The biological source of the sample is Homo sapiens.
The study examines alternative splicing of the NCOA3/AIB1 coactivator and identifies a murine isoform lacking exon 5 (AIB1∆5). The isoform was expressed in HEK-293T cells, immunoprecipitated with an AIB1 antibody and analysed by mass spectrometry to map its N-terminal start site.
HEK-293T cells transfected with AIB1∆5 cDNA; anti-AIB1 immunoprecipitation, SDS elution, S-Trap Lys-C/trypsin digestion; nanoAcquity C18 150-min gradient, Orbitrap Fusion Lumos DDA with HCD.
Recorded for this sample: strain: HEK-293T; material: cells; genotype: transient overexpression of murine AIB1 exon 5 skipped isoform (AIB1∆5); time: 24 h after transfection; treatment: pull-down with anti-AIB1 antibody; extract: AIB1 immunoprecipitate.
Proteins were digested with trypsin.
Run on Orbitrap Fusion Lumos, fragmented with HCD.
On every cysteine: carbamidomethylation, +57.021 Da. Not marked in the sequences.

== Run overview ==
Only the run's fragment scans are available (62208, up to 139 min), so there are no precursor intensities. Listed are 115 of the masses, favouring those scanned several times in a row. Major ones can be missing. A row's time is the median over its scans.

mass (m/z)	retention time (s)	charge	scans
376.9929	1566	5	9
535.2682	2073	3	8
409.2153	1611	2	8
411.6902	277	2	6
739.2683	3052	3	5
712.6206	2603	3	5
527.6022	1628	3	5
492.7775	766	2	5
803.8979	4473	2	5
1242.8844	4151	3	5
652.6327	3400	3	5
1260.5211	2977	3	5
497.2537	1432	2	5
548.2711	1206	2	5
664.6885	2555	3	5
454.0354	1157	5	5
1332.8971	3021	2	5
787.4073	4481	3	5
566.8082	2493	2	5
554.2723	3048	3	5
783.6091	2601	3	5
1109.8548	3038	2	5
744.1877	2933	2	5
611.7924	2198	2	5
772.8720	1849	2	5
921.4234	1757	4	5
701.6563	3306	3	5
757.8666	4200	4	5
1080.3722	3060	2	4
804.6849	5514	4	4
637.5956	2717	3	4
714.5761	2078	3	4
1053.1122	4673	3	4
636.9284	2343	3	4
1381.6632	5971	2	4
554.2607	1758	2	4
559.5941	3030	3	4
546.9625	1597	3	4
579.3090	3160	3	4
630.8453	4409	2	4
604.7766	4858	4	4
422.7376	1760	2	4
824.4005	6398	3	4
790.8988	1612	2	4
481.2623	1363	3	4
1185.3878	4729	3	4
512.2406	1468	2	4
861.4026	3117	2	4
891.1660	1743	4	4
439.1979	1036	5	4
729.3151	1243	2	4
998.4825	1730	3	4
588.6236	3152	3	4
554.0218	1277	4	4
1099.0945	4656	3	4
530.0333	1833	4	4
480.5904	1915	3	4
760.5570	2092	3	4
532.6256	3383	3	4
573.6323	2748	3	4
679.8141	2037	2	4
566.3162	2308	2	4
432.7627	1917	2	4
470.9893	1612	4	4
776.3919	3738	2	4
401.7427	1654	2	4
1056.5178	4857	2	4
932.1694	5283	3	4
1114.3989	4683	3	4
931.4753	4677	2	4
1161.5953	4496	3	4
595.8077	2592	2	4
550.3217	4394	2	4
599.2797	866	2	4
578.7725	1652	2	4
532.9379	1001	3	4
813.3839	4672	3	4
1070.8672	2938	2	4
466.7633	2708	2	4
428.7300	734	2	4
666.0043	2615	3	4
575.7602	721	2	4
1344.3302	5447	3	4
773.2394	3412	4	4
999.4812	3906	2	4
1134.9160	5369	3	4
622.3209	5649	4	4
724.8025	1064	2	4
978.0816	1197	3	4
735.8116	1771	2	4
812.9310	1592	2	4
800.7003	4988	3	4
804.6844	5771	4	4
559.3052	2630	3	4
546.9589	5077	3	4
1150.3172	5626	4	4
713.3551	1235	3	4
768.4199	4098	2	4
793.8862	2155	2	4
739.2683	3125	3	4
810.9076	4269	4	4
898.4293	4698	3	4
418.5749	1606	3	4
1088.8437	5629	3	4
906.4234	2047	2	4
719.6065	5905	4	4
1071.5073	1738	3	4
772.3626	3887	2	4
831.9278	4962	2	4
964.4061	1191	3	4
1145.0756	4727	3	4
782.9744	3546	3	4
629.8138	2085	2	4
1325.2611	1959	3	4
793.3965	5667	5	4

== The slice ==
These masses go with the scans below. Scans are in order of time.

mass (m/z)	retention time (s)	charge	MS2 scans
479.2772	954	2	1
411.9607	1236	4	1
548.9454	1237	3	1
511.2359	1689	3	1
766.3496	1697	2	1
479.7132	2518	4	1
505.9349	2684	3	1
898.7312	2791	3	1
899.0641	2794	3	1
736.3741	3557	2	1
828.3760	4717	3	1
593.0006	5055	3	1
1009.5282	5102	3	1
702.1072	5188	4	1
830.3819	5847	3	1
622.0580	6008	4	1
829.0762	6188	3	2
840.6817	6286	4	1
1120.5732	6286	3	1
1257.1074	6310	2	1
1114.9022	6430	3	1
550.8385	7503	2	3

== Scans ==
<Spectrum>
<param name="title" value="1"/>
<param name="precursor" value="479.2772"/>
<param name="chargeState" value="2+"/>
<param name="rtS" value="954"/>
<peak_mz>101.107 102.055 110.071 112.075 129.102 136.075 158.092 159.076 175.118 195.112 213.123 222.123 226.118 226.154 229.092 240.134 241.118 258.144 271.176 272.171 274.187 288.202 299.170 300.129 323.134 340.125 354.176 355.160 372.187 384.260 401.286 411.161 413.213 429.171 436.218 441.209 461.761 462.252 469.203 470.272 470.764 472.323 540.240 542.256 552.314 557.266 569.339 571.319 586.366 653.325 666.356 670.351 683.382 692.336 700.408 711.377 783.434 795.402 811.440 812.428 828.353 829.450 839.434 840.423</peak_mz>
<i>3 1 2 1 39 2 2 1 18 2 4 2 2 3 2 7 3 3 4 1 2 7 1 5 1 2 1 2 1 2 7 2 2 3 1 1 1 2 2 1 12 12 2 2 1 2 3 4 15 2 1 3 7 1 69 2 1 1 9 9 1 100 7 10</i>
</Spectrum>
Ranking: {"KENNALLR": "99%"}
Peak labels: 101.107: a1+, 102.055: immonium E, 158.092: y1-NH3+, 175.118: y1+, 229.092: int. NN, 240.134: b2-H2O+, 241.118: b2-NH3+, 258.144: b2+, 271.176: y2-NH3+, 288.202: y2+, 299.170: int. NAL, 300.129: int. NNA, 354.176: b3-H2O+, 355.160: b3-NH3+, 372.187: b3+, 384.260: y3-NH3+, 401.286: y3+, 413.213: int. NNAL, 429.171: int. ENNA, 469.203: b4-NH3+, 470.272: precursor-H2O++, 470.764: precursor-NH3++, 472.323: y4+, 540.240: b5-NH3+, 557.266: b5+, 569.339: y5-NH3+, 586.366: y5+, 653.325: b6-NH3+, 670.351: b6+, 683.382: y6-NH3+, 700.408: y6+, 783.434: b7+, 811.440: y7-H2O+, 812.428: y7-NH3+, 829.450: y7+

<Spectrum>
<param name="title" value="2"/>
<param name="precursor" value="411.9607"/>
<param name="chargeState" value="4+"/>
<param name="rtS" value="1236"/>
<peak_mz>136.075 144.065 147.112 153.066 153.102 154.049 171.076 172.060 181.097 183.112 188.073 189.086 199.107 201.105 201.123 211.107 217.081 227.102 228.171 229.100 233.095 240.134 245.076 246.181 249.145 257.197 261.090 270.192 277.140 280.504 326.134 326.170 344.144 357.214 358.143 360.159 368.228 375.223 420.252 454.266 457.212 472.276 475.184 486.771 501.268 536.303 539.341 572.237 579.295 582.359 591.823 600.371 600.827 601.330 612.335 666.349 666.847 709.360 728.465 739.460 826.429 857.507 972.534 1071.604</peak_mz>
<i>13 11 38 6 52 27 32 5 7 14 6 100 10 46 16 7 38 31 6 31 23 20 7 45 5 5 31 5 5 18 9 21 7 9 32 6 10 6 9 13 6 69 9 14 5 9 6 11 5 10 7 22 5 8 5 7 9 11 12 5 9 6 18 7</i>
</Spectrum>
Ranking: {"SEPMEVDEKKPEVK": "99%"}
Peak labels: 147.112: y1+, 189.086: a2+, 199.107: int. EP-CO, 201.105: int. PM-CO, 217.081: b2+, 227.102: int. EP, 228.171: y2-H2O+, 229.100: int. PM, 233.095: int. ME-CO, 245.076: int. DE, 246.181: y2+, 257.197: int. KK, 261.090: int. ME, 326.134: int. EVD-H2O, 326.170: int. PEV, 344.144: int. EVD, 357.214: y3-H2O+, 358.143: int. EPM, 360.159: int. MEV, 375.223: y3+, 420.252: y7-H2O++, 454.266: y4-H2O+, 457.212: int. PMEV, 472.276: y4+, 475.184: int. MEVD, 486.771: y8++, 501.268: int. DEKK, 536.303: y9++, 572.237: int. PMEVD, 582.359: y5-H2O+, 591.823: y10-H2O++, 600.371: y5+, 600.827: y10++, 666.349: y11++, 666.847: y11++ iso1, 728.465: y6+, 857.507: y7+, 972.534: y8+, 1071.604: y9+

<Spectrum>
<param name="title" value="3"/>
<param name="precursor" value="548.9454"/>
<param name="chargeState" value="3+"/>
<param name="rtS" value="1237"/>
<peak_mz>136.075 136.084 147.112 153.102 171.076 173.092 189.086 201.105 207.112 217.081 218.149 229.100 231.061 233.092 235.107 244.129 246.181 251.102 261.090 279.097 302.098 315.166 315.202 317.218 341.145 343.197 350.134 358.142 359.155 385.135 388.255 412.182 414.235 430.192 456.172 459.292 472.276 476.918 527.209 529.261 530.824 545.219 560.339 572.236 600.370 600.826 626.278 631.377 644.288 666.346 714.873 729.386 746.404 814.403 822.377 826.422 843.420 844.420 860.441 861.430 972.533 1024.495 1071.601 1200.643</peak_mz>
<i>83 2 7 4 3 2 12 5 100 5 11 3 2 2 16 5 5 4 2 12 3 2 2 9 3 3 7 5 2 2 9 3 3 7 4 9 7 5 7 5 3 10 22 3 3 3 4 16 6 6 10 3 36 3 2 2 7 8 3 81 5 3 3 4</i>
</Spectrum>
The same neutral mass as scan 2, at another charge and at about the same time. Shared peaks include scan 2's y1+, y2+, y4+, y5+, y8+, y9+, y10++ and y11++.
Ranking: {"SEPMEVDEKKPEVK": "90%"}
Peak labels: 147.112: y1+, 189.086: a2+, 217.081: b2+, 246.181: y2+, 472.276: y4+, 476.918: y12+++, 600.370: y5+, 600.826: y10++, 666.346: y11++, 714.873: y12++, 972.533: y8+, 1071.601: y9+, 1200.643: y10+

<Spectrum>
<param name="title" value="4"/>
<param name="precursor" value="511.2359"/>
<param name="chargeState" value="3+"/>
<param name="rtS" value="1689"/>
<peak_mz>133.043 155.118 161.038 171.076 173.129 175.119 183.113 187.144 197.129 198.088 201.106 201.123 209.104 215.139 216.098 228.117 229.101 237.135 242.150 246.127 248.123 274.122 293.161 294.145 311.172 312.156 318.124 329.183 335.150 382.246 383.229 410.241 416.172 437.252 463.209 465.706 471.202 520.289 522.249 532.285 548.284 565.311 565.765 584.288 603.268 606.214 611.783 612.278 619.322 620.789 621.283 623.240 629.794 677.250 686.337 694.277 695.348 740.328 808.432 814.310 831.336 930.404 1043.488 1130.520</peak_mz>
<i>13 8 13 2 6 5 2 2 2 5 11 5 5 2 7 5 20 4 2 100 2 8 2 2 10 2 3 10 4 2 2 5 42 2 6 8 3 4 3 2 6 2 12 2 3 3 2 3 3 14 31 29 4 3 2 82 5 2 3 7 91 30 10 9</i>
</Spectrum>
Ranking: {"CIQSLVHACQCR": "99%"}
Peak labels: 133.043: a1+, 173.129: int. SL-CO, 175.119: y1+, 183.113: int. SL-H2O, 198.088: int. QS-H2O, 201.123: int. SL, 209.104: int. HA, 216.098: int. QS, 237.135: int. VH, 242.150: int. IQ, 246.127: a2+, 274.122: b2+, 311.172: int. IQS-H2O, 318.124: y2-NH3+, 329.183: int. IQS, 335.150: y2+, 416.172: y6++, 437.252: int. SLVH, 463.209: y3+, 465.706: y7++, 471.202: b4-H2O+, 522.249: y8++, 565.765: y9++, 584.288: b5-H2O+, 606.214: y4-NH3+, 620.789: y10-H2O++, 621.283: y10-NH3++, 623.240: y4+, 629.794: y10++, 677.250: y5-NH3+, 686.337: y11++, 694.277: y5+, 814.310: y6-NH3+, 831.336: y6+, 930.404: y7+, 1043.488: y8+, 1130.520: y9+

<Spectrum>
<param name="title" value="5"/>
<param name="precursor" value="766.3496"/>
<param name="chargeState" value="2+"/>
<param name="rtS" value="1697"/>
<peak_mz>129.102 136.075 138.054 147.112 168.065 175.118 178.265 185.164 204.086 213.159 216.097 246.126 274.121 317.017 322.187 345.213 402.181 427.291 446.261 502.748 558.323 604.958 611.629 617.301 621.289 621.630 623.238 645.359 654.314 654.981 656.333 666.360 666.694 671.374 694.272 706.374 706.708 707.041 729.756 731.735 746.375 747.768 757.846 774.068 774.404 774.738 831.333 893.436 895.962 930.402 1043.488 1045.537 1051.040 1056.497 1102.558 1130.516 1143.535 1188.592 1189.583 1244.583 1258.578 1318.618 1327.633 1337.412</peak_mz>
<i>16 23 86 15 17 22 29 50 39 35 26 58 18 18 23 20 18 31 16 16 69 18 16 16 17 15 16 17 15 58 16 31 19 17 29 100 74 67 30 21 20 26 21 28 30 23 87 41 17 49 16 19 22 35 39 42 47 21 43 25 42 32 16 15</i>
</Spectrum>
The same neutral mass as scan 4, in a different charge state and at about the same time. Shared peaks include scan 4's b2+, y1+, y4+, y5+, y6+, y7+, y8+ and y9+.
Ranking: {"CIQSLVHACQCR": "99%"}
Peak labels: 175.118: y1+, 246.126: a2+, 274.121: b2+, 402.181: b3+, 623.238: y4+, 694.272: y5+, 831.333: y6+, 930.402: y7+, 1043.488: y8+, 1130.516: y9+, 1258.578: y10+

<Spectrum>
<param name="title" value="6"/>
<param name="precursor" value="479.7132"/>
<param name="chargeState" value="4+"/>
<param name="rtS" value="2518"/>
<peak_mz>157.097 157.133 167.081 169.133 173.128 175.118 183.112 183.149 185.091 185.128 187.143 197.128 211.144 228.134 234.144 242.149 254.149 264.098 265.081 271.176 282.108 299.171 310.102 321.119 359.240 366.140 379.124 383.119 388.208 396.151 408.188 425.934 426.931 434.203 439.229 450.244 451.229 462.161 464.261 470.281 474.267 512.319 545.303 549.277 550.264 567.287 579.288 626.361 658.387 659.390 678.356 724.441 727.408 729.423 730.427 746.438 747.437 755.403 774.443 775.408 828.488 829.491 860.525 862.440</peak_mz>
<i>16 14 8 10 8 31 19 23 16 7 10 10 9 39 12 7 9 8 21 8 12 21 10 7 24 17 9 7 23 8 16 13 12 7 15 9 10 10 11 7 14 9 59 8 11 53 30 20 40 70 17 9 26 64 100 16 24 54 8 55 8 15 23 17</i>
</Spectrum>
Ranking: {"AHQLVMEGYNWCHDR": "45%"}
Peak labels: 175.118: y1+, 450.244: b4+

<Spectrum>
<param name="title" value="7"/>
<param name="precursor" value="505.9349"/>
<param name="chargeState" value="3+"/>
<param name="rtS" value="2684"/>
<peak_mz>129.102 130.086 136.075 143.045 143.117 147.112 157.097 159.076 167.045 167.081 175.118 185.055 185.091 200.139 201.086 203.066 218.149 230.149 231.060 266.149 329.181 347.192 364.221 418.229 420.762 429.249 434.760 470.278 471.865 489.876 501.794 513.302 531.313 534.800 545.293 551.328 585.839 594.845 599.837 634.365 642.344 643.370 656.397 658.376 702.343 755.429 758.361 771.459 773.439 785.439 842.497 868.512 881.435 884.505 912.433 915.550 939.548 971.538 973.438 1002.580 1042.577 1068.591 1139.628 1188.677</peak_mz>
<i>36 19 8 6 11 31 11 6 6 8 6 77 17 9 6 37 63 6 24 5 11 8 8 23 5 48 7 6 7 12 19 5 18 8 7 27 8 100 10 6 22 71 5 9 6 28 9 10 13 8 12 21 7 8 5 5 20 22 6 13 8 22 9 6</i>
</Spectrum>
Ranking: {"DDPSVSK(me)EILAEAK": "90%"}
Peak labels: 129.102: y1-H2O+, 130.086: y1-NH3+, 147.112: y1+, 157.097: int. PS-CO, 167.081: int. PS-H2O, 185.091: int. PS, 200.139: y2-H2O+, 201.086: int. AE, 203.066: a2+, 218.149: y2+, 230.149: int. SK(me), 231.060: b2+, 329.181: y3-H2O+, 347.192: y3+, 418.229: y4+, 429.249: y12+++, 501.794: y9++, 513.302: y5-H2O+, 531.313: y5+, 551.328: y10++, 585.839: y11-H2O++, 594.845: y11++, 634.365: y12-H2O++, 642.344: int. PSVSK(me)E, 643.370: y12++, 755.429: y7-H2O+, 773.439: y7+, 915.550: y8+, 1002.580: y9+, 1188.677: y11+

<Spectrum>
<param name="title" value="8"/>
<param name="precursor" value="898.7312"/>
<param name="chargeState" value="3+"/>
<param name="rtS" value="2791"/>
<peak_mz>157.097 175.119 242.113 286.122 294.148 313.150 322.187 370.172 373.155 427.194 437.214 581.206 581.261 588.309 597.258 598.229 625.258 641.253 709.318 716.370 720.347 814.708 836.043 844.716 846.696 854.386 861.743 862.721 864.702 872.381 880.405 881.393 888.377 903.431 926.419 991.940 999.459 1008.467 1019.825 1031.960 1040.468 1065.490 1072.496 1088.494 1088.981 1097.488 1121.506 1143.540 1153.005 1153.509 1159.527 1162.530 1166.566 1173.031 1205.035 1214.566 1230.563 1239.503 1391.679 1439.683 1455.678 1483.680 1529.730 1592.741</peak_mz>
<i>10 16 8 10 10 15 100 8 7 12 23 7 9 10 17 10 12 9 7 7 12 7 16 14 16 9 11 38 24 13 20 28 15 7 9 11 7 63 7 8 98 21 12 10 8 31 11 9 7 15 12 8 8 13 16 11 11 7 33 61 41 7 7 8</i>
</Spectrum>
Ranking: {"MGPSQNPMMQHPQAASIYQSSEM(ox)K": "65%", "MGPSQNPMM(ox)QHPQAASIYQSSEMK": "30%"}
Too few site-determining ions to place the modification firmly.
Peak labels, assuming the first: 242.113: int. GPS, 286.122: b3+, 294.148: y2+, 313.150: int. PSQ, 370.172: int. GPSQ, 373.155: b4+, 427.194: int. PSQN, 597.258: y5+, 598.229: b6-NH3+, 625.258: int. PMMQH, 836.043: y22+++, 888.377: y7+, 926.419: y16++, 991.940: y17++, 1008.467: y18-CH4SO++, 1031.960: y18-NH3++, 1040.468: y18++, 1065.490: y19-CH4SO++, 1088.494: y9+, 1088.981: y19-NH3++, 1097.488: y19++, 1153.005: y20-NH3++, 1153.509: y20-NH3++ iso1, 1159.527: y10+, 1166.566: y11-CH4SO+, 1173.031: y21-CH4SO++, 1205.035: y21++, 1230.563: y11+, 1239.503: b11+, 1391.679: y13-CH4SO+, 1455.678: y13+, 1592.741: y14+

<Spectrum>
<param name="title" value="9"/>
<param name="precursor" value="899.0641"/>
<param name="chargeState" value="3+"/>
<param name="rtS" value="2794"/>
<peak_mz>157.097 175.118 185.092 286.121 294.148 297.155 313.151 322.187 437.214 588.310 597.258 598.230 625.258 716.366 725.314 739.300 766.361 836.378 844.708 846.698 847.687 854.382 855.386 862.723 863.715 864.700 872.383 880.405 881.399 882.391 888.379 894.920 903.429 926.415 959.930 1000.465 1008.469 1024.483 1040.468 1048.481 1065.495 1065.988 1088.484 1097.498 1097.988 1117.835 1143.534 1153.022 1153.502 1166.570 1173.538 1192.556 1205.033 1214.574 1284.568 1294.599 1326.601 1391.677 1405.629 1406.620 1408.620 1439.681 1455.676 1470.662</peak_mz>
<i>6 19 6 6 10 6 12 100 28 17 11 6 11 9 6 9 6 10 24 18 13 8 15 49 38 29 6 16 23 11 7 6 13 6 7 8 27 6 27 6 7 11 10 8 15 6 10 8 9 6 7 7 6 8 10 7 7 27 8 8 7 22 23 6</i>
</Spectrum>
Ranking: {"MGPSQNPMMQHPQAASIYQSSEM(ox)K via the M+1 peak": "90%"}
Peak labels: 286.121: b3+, 294.148: y2+, 597.258: y5+, 598.230: b6-NH3+, 725.314: y6+, 888.379: y7+, 926.415: y16++, 1008.469: y18-CH4SO++, 1040.468: y18++, 1065.495: y19-CH4SO++, 1065.988: y19-CH4SO++ iso1, 1088.484: y9+, 1097.498: y19++, 1166.570: y11-CH4SO+, 1205.033: y21++, 1391.677: y13-CH4SO+, 1455.676: y13+

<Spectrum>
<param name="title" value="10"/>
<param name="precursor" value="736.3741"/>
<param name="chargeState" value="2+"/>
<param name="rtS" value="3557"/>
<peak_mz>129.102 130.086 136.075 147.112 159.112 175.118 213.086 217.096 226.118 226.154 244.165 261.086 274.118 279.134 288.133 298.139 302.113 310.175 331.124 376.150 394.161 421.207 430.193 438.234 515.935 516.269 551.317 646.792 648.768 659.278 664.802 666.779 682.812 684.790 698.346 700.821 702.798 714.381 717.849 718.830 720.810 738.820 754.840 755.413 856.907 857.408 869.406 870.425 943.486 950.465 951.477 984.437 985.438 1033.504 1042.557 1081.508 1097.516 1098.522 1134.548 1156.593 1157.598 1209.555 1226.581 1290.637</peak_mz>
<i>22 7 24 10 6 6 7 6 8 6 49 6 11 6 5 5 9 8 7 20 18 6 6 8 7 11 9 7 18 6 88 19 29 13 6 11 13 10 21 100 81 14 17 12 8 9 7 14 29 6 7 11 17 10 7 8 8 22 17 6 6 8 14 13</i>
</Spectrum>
Ranking: {"VSENVTQYLQYK": "90%"}
Peak labels: 129.102: y1-H2O+, 130.086: y1-NH3+, 136.075: immonium Y, 147.112: y1+, 159.112: a2+, 298.139: b3-H2O+, 310.175: y2+, 421.207: y3-NH3+, 430.193: b4+, 438.234: y3+, 551.317: y4+, 714.381: y5+, 943.486: y7+, 1042.557: y8+, 1156.593: y9+, 1157.598: y9+ iso1

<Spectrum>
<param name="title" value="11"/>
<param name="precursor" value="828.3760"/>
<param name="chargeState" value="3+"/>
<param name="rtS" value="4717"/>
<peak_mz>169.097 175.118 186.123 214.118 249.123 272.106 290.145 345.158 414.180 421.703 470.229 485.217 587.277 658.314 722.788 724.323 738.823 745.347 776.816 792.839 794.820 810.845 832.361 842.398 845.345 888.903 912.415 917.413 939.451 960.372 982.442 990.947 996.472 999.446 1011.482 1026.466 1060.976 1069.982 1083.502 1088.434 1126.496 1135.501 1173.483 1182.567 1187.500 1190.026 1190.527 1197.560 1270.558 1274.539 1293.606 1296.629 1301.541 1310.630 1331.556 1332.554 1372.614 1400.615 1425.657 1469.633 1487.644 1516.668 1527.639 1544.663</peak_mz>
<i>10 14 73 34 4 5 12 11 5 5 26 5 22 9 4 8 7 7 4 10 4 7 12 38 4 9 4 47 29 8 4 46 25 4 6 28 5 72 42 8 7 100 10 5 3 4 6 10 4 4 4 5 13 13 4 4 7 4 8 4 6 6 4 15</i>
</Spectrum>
Ranking: {"NVMSAFGLTDDQVSGPPSAPAEDR and a sodium ion in place of a proton (+21.982 Da), position not fixed by the fragments": "90%"}
Peak labels: 169.097: int. AP, 175.118: y1+, 186.123: a2+, 214.118: b2+, 290.145: y2+, 345.158: b3+, 414.180: b4-H2O+, 421.703: y8++, 470.229: y9++, 485.217: b5-H2O+, 587.277: y5+, 658.314: y6+, 745.347: y7+, 832.361: y16++, 842.398: y8+, 888.903: y17++, 917.413: y18++, 939.451: y9+, 982.442: y19-NH3++, 990.947: y19++, 996.472: y10+, 1026.466: y20++, 1060.976: y21-H2O++, 1069.982: y21++, 1083.502: y11+, 1126.496: y22-H2O++, 1135.501: y22++, 1173.483: b11+, 1182.567: y12+, 1293.606: y13-NH3+, 1301.541: b12+, 1310.630: y13+, 1372.614: a13+, 1400.615: b13+, 1425.657: y14+, 1469.633: b14-H2O+, 1487.644: b14+, 1516.668: a15+, 1527.639: b15-NH3+, 1544.663: b15+

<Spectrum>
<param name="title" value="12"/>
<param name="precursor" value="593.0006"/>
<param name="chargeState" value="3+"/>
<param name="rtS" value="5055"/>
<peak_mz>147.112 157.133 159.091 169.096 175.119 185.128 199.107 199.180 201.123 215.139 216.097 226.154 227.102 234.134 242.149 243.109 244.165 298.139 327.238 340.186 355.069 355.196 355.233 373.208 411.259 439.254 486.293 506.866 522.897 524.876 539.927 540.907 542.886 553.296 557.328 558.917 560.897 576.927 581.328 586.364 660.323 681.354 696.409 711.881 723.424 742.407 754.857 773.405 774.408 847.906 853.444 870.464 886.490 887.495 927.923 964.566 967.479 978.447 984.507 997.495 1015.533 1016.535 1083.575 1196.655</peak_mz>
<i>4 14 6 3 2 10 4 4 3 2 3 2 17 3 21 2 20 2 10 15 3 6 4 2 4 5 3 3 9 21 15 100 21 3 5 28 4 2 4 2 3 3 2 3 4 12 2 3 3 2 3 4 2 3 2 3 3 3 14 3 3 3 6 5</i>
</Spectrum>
Ranking: {"ALGIPELVNQGQALEPK": "99%"}
Peak labels: 147.112: y1+, 157.133: a2+, 185.128: b2+, 226.154: y2-H2O+, 242.149: b3+, 244.165: y2+, 327.238: a4+, 340.186: int. IPE, 355.196: y3-H2O+, 355.233: b4+, 373.208: y3+, 439.254: int. PELV, 486.293: y4+, 553.296: int. PELVN, 557.328: y5+, 581.328: b6+, 681.354: int. PELVNQ, 711.881: y13++, 742.407: y7+, 853.444: y8-NH3+, 870.464: y8+, 967.479: y9-NH3+, 984.507: y9+, 1083.575: y10+, 1196.655: y11+

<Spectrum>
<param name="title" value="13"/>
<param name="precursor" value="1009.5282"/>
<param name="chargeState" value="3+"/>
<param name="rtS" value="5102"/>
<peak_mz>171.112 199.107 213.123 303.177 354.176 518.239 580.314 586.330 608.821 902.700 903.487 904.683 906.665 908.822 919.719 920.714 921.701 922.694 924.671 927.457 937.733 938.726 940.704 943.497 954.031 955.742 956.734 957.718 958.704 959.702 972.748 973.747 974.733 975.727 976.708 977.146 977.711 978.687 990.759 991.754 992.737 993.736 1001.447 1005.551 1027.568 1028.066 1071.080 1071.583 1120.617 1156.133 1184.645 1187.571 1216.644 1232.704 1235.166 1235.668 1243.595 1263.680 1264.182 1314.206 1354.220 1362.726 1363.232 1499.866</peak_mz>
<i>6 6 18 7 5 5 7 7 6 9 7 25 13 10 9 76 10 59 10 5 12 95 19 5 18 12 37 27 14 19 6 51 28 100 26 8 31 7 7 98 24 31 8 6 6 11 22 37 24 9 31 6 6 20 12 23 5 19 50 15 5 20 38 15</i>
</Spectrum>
Ranking: {"GMNPTGTGAVSFPRPGGLLGPGPGPGPTLNPR": "90%"}
Peak labels: 580.314: y12++, 608.821: y13++, 908.822: y29+++, 954.031: y20++, 1005.551: y10+, 1027.568: y21++, 1028.066: y21++ iso1, 1071.080: y22++, 1071.583: y22++ iso1, 1120.617: y23++, 1156.133: y24++, 1184.645: y25++, 1216.644: y13+, 1235.166: y26++, 1235.668: y26++ iso1, 1263.680: y27++, 1264.182: y27++ iso1, 1314.206: y28++, 1354.220: y29-NH3++, 1362.726: y29++, 1363.232: y29++ iso1

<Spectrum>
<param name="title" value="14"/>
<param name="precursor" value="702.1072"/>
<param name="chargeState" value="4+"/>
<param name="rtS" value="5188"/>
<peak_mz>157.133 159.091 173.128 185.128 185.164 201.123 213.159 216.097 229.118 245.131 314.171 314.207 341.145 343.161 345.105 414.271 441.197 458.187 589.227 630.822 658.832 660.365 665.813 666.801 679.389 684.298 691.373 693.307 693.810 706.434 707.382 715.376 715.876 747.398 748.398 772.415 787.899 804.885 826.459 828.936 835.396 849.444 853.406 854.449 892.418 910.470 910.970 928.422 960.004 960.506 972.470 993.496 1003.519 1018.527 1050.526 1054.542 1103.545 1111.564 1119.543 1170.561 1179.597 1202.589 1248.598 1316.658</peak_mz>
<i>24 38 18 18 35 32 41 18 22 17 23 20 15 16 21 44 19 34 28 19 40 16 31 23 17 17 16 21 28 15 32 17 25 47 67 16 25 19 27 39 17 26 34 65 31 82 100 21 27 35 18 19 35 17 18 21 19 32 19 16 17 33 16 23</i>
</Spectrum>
Ranking: {"QEDLVNTSVYNILHEEDRKDFLK": "90%"}
Peak labels: 658.832: y10++, 715.376: y11++, 715.876: y11++ iso1, 828.936: y13++, 910.470: y14++, 910.970: y14++ iso1, 960.004: y15++, 960.506: y15++ iso1, 1003.519: y16++, 1179.597: y9+, 1316.658: y10+

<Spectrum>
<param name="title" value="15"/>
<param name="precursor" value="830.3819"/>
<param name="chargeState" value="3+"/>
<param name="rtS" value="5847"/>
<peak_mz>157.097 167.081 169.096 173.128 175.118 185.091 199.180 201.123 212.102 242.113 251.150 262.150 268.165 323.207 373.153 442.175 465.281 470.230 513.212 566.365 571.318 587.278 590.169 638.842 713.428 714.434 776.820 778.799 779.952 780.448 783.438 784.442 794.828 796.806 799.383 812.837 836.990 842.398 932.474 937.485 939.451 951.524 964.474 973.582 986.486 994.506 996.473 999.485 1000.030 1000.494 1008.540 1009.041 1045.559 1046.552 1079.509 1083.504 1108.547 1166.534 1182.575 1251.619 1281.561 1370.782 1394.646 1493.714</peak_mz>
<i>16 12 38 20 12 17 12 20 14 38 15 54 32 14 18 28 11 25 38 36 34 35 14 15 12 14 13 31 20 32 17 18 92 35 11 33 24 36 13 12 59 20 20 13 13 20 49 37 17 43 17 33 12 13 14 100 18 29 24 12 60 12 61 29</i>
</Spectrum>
Ranking: {"(fo)-NVMSAFGLTDDQVSGPPSAPAEDR": "40%"}
Peak labels: 175.118: y1+, 242.113: b2+, 373.153: b3+, 442.175: b4-H2O+, 470.230: y9++, 513.212: b5-H2O+, 587.278: y5+, 842.398: y8+, 939.451: y9+, 996.473: y10+, 1083.504: y11+, 1182.575: y12+

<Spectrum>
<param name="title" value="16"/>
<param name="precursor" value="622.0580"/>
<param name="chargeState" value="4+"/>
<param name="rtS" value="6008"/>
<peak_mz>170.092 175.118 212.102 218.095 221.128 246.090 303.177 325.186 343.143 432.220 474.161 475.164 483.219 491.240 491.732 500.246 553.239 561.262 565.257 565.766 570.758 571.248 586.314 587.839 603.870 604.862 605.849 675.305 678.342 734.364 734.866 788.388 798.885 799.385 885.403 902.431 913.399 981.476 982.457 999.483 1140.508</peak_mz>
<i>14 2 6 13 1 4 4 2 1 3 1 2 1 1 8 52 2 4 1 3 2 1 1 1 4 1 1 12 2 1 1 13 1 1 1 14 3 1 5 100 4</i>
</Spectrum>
Ranking: {"EQQNAFYEILHLPNLNEEQR": "90%"}
Peak labels: 175.118: y1+, 212.102: int. PN, 303.177: y2+, 325.186: int. LPN, 432.220: y3+, 491.240: y8-H2O++, 491.732: y8-NH3++, 500.246: y8++, 553.239: b5-H2O+, 561.262: y4+, 571.248: b5+, 675.305: y5+, 734.866: b12-H2O++, 788.388: y6+, 885.403: y7-NH3+, 902.431: y7+, 981.476: y8-H2O+, 982.457: y8-NH3+, 999.483: y8+

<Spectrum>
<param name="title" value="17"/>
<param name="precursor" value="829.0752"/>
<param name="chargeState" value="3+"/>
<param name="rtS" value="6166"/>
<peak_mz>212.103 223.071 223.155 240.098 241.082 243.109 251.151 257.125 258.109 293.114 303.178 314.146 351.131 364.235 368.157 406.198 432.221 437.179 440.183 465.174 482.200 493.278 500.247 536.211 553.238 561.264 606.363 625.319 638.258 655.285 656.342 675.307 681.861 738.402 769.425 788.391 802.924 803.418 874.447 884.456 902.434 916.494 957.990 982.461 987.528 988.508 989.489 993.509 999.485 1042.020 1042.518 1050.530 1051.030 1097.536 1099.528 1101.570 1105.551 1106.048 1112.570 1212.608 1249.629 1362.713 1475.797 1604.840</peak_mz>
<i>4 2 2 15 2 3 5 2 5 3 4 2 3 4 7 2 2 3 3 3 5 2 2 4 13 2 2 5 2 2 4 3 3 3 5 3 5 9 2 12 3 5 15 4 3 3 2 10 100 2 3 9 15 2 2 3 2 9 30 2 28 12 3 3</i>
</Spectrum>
The same neutral mass as scan 16, in a different charge state, but 3 min later. Recurring here: scan 16's y2+, y3+, y4+, y5+, y6+, y7+, y8+ and y8++.
Ranking: {"EQQNAFYEILHLPNLNEEQR": "99%"}
Peak labels: 212.103: int. PN, 223.155: int. LH-CO, 240.098: b2-H2O+, 241.082: b2-NH3+, 243.109: int. QN, 251.151: int. LH, 257.125: int. QQ, 258.109: b2+, 293.114: int. YE, 303.178: y2+, 314.146: int. QNA, 364.235: int. ILH, 368.157: b3-H2O+, 406.198: int. YEI, 432.221: y3+, 440.183: int. FYE, 482.200: b4-H2O+, 493.278: int. EILH, 500.247: y8++, 553.238: b5-H2O+, 561.264: y4+, 625.319: y10++, 675.307: y5+, 681.861: y11++, 738.402: y12++, 788.391: y6+, 802.924: y13++, 884.456: y14++, 902.434: y7+, 957.990: y15++, 982.461: y8-NH3+, 993.509: y16++, 999.485: y8+, 1042.020: y17-NH3++, 1042.518: y17-NH3++ iso1, 1050.530: y17++, 1051.030: y17++ iso1, 1105.551: y18-H2O++, 1106.048: y18-NH3++, 1112.570: y9+, 1249.629: y10+, 1362.713: y11+, 1475.797: y12+, 1604.840: y13+

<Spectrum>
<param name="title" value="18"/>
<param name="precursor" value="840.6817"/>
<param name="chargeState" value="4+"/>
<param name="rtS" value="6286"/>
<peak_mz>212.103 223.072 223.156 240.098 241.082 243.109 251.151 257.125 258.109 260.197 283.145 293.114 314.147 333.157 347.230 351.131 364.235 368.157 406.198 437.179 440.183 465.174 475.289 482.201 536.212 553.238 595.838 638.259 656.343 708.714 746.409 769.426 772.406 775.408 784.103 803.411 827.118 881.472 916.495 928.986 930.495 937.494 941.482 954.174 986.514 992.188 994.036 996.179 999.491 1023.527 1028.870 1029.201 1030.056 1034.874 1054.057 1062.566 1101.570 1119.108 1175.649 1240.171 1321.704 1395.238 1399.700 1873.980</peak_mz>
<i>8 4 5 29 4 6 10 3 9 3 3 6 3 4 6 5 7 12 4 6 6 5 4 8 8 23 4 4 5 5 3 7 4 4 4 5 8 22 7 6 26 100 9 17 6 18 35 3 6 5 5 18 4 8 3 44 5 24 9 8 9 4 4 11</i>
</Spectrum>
Ranking: {"EQQNAFYEILHLPNLTEEQRNGFIQSLK": "99%"}
Peak labels: 212.103: int. PN, 223.156: int. LH-CO, 240.098: b2-H2O+, 241.082: b2-NH3+, 243.109: int. QN, 251.151: int. LH, 257.125: int. QQ, 258.109: b2+, 260.197: y2+, 293.114: int. YE, 314.147: int. QNA, 333.157: int. NAF, 347.230: y3+, 364.235: int. ILH, 368.157: b3-H2O+, 406.198: int. YEI, 440.183: int. FYE, 475.289: y4+, 482.201: b4-H2O+, 553.238: b5-H2O+, 595.838: y10++, 708.714: y18+++, 746.409: y19+++, 775.408: y13++, 784.103: y20+++, 827.118: y21+++, 881.472: y22+++, 928.986: y16-NH3++, 930.495: y23+++, 937.494: y16++, 954.174: y24+++, 992.188: y25+++, 994.036: y17++, 1034.874: y26+++, 1054.057: y18-NH3++, 1062.566: y18++, 1119.108: y19++, 1175.649: y20++, 1240.171: y21++, 1321.704: y22++, 1395.238: y23++, 1873.980: y16+

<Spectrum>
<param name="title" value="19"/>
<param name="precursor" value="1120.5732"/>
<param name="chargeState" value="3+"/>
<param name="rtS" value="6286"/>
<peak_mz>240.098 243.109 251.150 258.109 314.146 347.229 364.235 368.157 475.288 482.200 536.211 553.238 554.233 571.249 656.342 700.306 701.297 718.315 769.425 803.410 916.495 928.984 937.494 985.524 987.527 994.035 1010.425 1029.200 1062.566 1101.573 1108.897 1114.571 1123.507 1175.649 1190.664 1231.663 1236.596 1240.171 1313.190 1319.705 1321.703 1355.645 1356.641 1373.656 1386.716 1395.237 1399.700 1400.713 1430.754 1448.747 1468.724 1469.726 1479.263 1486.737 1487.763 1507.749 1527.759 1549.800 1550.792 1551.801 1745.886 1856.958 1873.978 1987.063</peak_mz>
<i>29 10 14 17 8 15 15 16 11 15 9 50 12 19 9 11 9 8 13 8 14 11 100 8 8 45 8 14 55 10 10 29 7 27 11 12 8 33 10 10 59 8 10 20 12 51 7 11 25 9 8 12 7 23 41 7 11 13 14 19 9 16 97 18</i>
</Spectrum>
The same neutral mass as scan 18, in a different charge state and at about the same time. The peaks in common include scan 18's y16+, y16++, y17++, y18++, y20++, y21++, y22++ and y23++.
Ranking: {"EQQNAFYEILHLPNLTEEQRNGFIQSLK": "99%"}
Peak labels: 240.098: b2-H2O+, 243.109: int. QN, 251.150: int. LH, 258.109: b2+, 314.146: int. QNA, 347.229: y3+, 364.235: int. ILH, 368.157: b3-H2O+, 475.288: y4+, 482.200: b4-H2O+, 553.238: b5-H2O+, 571.249: b5+, 700.306: b6-H2O+, 701.297: b6-NH3+, 718.315: b6+, 928.984: y16-NH3++, 937.494: y16++, 985.524: y17-NH3++, 994.035: y17++, 1010.425: b8+, 1062.566: y18++, 1114.571: precursor-H2O+++, 1123.507: b9+, 1175.649: y20++, 1190.664: y10+, 1231.663: y21-NH3++, 1236.596: b10+, 1240.171: y21++, 1313.190: y22-NH3++, 1319.705: y11+, 1321.703: y22++, 1355.645: b11-H2O+, 1356.641: b11-H2O+ iso1, 1373.656: b11+, 1386.716: y23-NH3++, 1395.237: y23++, 1430.754: y24++, 1448.747: y12+, 1468.724: b12-H2O+, 1469.726: b12-H2O+ iso1, 1479.263: y25-NH3++, 1486.737: b12+, 1549.800: y13+, 1550.792: y13+ iso1, 1551.801: y26++, 1856.958: y16-NH3+, 1873.978: y16+, 1987.063: y17+

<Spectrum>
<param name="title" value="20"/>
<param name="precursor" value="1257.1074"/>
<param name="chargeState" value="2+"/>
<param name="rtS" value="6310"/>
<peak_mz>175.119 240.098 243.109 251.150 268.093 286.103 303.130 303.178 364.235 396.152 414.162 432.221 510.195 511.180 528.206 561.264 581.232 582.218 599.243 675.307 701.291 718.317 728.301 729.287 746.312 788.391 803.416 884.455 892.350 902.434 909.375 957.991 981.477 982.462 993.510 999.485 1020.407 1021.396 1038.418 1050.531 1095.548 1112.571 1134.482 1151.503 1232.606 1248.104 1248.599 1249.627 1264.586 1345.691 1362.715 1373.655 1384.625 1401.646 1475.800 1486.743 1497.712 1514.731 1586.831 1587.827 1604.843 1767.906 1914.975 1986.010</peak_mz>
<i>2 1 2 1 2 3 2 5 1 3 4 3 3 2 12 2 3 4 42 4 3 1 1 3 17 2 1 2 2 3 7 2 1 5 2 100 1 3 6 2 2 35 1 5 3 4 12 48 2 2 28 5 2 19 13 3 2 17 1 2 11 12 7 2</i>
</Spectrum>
Relative to scan 17, this peptide measures about 28.00 Da heavier. The peaks in common include scan 17's y10+, y11+, y12+, y13+, y14++, y15++, y16++ and y17++. Moved by the same mass: scan 17's b2+ to 286.103.
Ranking: {"(fo)-EQQNAFYEILHLPNLNEEQR": "80%"}
Peak labels: 175.119: y1+, 243.109: int. QN, 251.150: int. LH, 268.093: b2-H2O+, 286.103: b2+, 303.178: y2+, 364.235: int. ILH, 396.152: b3-H2O+, 414.162: b3+, 432.221: y3+, 510.195: b4-H2O+, 511.180: b4-NH3+, 528.206: b4+, 561.264: y4+, 581.232: b5-H2O+, 582.218: b5-NH3+, 599.243: b5+, 675.307: y5+, 718.317: a6+, 728.301: b6-H2O+, 729.287: b6-NH3+, 746.312: b6+, 788.391: y6+, 884.455: y14++, 892.350: b7-NH3+, 902.434: y7+, 909.375: b7+, 957.991: y15++, 981.477: y8-H2O+, 982.462: y8-NH3+, 993.510: y16++, 999.485: y8+, 1020.407: b8-H2O+, 1021.396: b8-NH3+, 1038.418: b8+, 1050.531: y17++, 1095.548: y9-NH3+, 1112.571: y9+, 1134.482: b9-NH3+, 1151.503: b9+, 1232.606: y10-NH3+, 1248.104: precursor-H2O++, 1248.599: precursor-NH3++, 1249.627: y10+, 1264.586: b10+, 1345.691: y11-NH3+, 1362.715: y11+, 1373.655: a11+, 1384.625: b11-NH3+, 1401.646: b11+, 1475.800: y12+, 1486.743: a12+, 1497.712: b12-NH3+, 1514.731: b12+, 1586.831: y13-H2O+, 1587.827: y13-NH3+, 1604.843: y13+, 1767.906: y14+, 1914.975: y15+, 1986.010: y16+

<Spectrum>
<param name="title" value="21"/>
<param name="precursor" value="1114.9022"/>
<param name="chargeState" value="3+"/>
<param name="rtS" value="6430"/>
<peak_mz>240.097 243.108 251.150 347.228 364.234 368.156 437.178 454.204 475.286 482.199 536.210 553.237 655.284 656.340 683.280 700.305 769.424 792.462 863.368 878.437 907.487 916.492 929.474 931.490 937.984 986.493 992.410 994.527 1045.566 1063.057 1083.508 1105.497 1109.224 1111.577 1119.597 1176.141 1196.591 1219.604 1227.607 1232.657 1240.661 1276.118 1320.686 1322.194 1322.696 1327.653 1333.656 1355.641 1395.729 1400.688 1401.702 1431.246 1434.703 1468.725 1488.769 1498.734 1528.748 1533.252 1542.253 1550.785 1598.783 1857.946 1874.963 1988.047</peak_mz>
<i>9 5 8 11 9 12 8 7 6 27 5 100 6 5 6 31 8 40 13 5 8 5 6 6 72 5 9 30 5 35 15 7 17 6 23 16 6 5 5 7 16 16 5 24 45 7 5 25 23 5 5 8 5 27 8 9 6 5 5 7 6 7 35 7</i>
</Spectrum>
Ranking: {"EQQNAFYEILHLPNLTEEQRN(-nh3)GFIQSLK": "30%"}
Peak labels: 240.097: b2-H2O+, 243.108: int. QN, 251.150: int. LH, 347.228: y3+, 364.234: int. ILH, 368.156: b3-H2O+, 475.286: y4+, 482.199: b4-H2O+, 553.237: b5-H2O+, 700.305: b6-H2O+, 792.462: y7+, 863.368: b7-H2O+, 992.410: b8-H2O+, 1045.566: y9+, 1105.497: b9-H2O+, 1109.224: precursor-NH3+++, 1227.607: b20++, 1276.118: b21++, 1355.641: b11-H2O+, 1434.703: b24++, 1468.725: b12-H2O+, 1498.734: b25++, 1533.252: b26-H2O++, 1542.253: b26++, 1598.783: b27++

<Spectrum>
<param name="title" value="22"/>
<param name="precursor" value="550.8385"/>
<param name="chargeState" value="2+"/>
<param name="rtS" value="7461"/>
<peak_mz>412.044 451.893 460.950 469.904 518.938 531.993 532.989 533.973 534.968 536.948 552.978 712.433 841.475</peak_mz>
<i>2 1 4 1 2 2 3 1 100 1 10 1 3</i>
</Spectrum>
Ranking: {"AKLR(cit)EIELK": "25%"}
Peak labels: 712.433: b6+, 841.475: b7+

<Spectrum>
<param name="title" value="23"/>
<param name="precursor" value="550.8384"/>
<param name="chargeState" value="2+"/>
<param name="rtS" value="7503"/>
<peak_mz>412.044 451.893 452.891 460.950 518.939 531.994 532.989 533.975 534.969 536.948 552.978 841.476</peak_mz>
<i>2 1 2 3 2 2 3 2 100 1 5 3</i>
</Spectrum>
Ranking: unknown

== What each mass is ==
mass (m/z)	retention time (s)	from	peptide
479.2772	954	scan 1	KENNALLR
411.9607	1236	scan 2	SEPMEVDEKKPEVK
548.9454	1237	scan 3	SEPMEVDEKKPEVK
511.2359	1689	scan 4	CIQSLVHACQCR
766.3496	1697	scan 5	CIQSLVHACQCR
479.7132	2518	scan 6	AHQLVMEGYNWCHDR (only a guess)
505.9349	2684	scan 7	DDPSVSK(me)EILAEAK
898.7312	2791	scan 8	MGPSQNPMMQHPQAASIYQSSEM(ox)K (site uncertain)
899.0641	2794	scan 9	MGPSQNPMMQHPQAASIYQSSEM(ox)K via the M+1 peak
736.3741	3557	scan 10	VSENVTQYLQYK
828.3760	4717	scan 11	NVMSAFGLTDDQVSGPPSAPAEDR with a sodium ion in place of a proton (+21.982 Da); the site is not settled
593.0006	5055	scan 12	ALGIPELVNQGQALEPK
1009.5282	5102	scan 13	GMNPTGTGAVSFPRPGGLLGPGPGPGPTLNPR
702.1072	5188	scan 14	QEDLVNTSVYNILHEEDRKDFLK
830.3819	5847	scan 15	(fo)-NVMSAFGLTDDQVSGPPSAPAEDR (only a guess)
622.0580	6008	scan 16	EQQNAFYEILHLPNLNEEQR
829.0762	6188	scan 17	EQQNAFYEILHLPNLNEEQR
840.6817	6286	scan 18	EQQNAFYEILHLPNLTEEQRNGFIQSLK
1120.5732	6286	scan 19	EQQNAFYEILHLPNLTEEQRNGFIQSLK
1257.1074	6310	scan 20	(fo)-EQQNAFYEILHLPNLNEEQR (uncertain)
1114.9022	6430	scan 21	EQQNAFYEILHLPNLTEEQRN(-nh3)GFIQSLK (only a guess)
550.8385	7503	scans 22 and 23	AKLR(cit)EIELK (only a guess)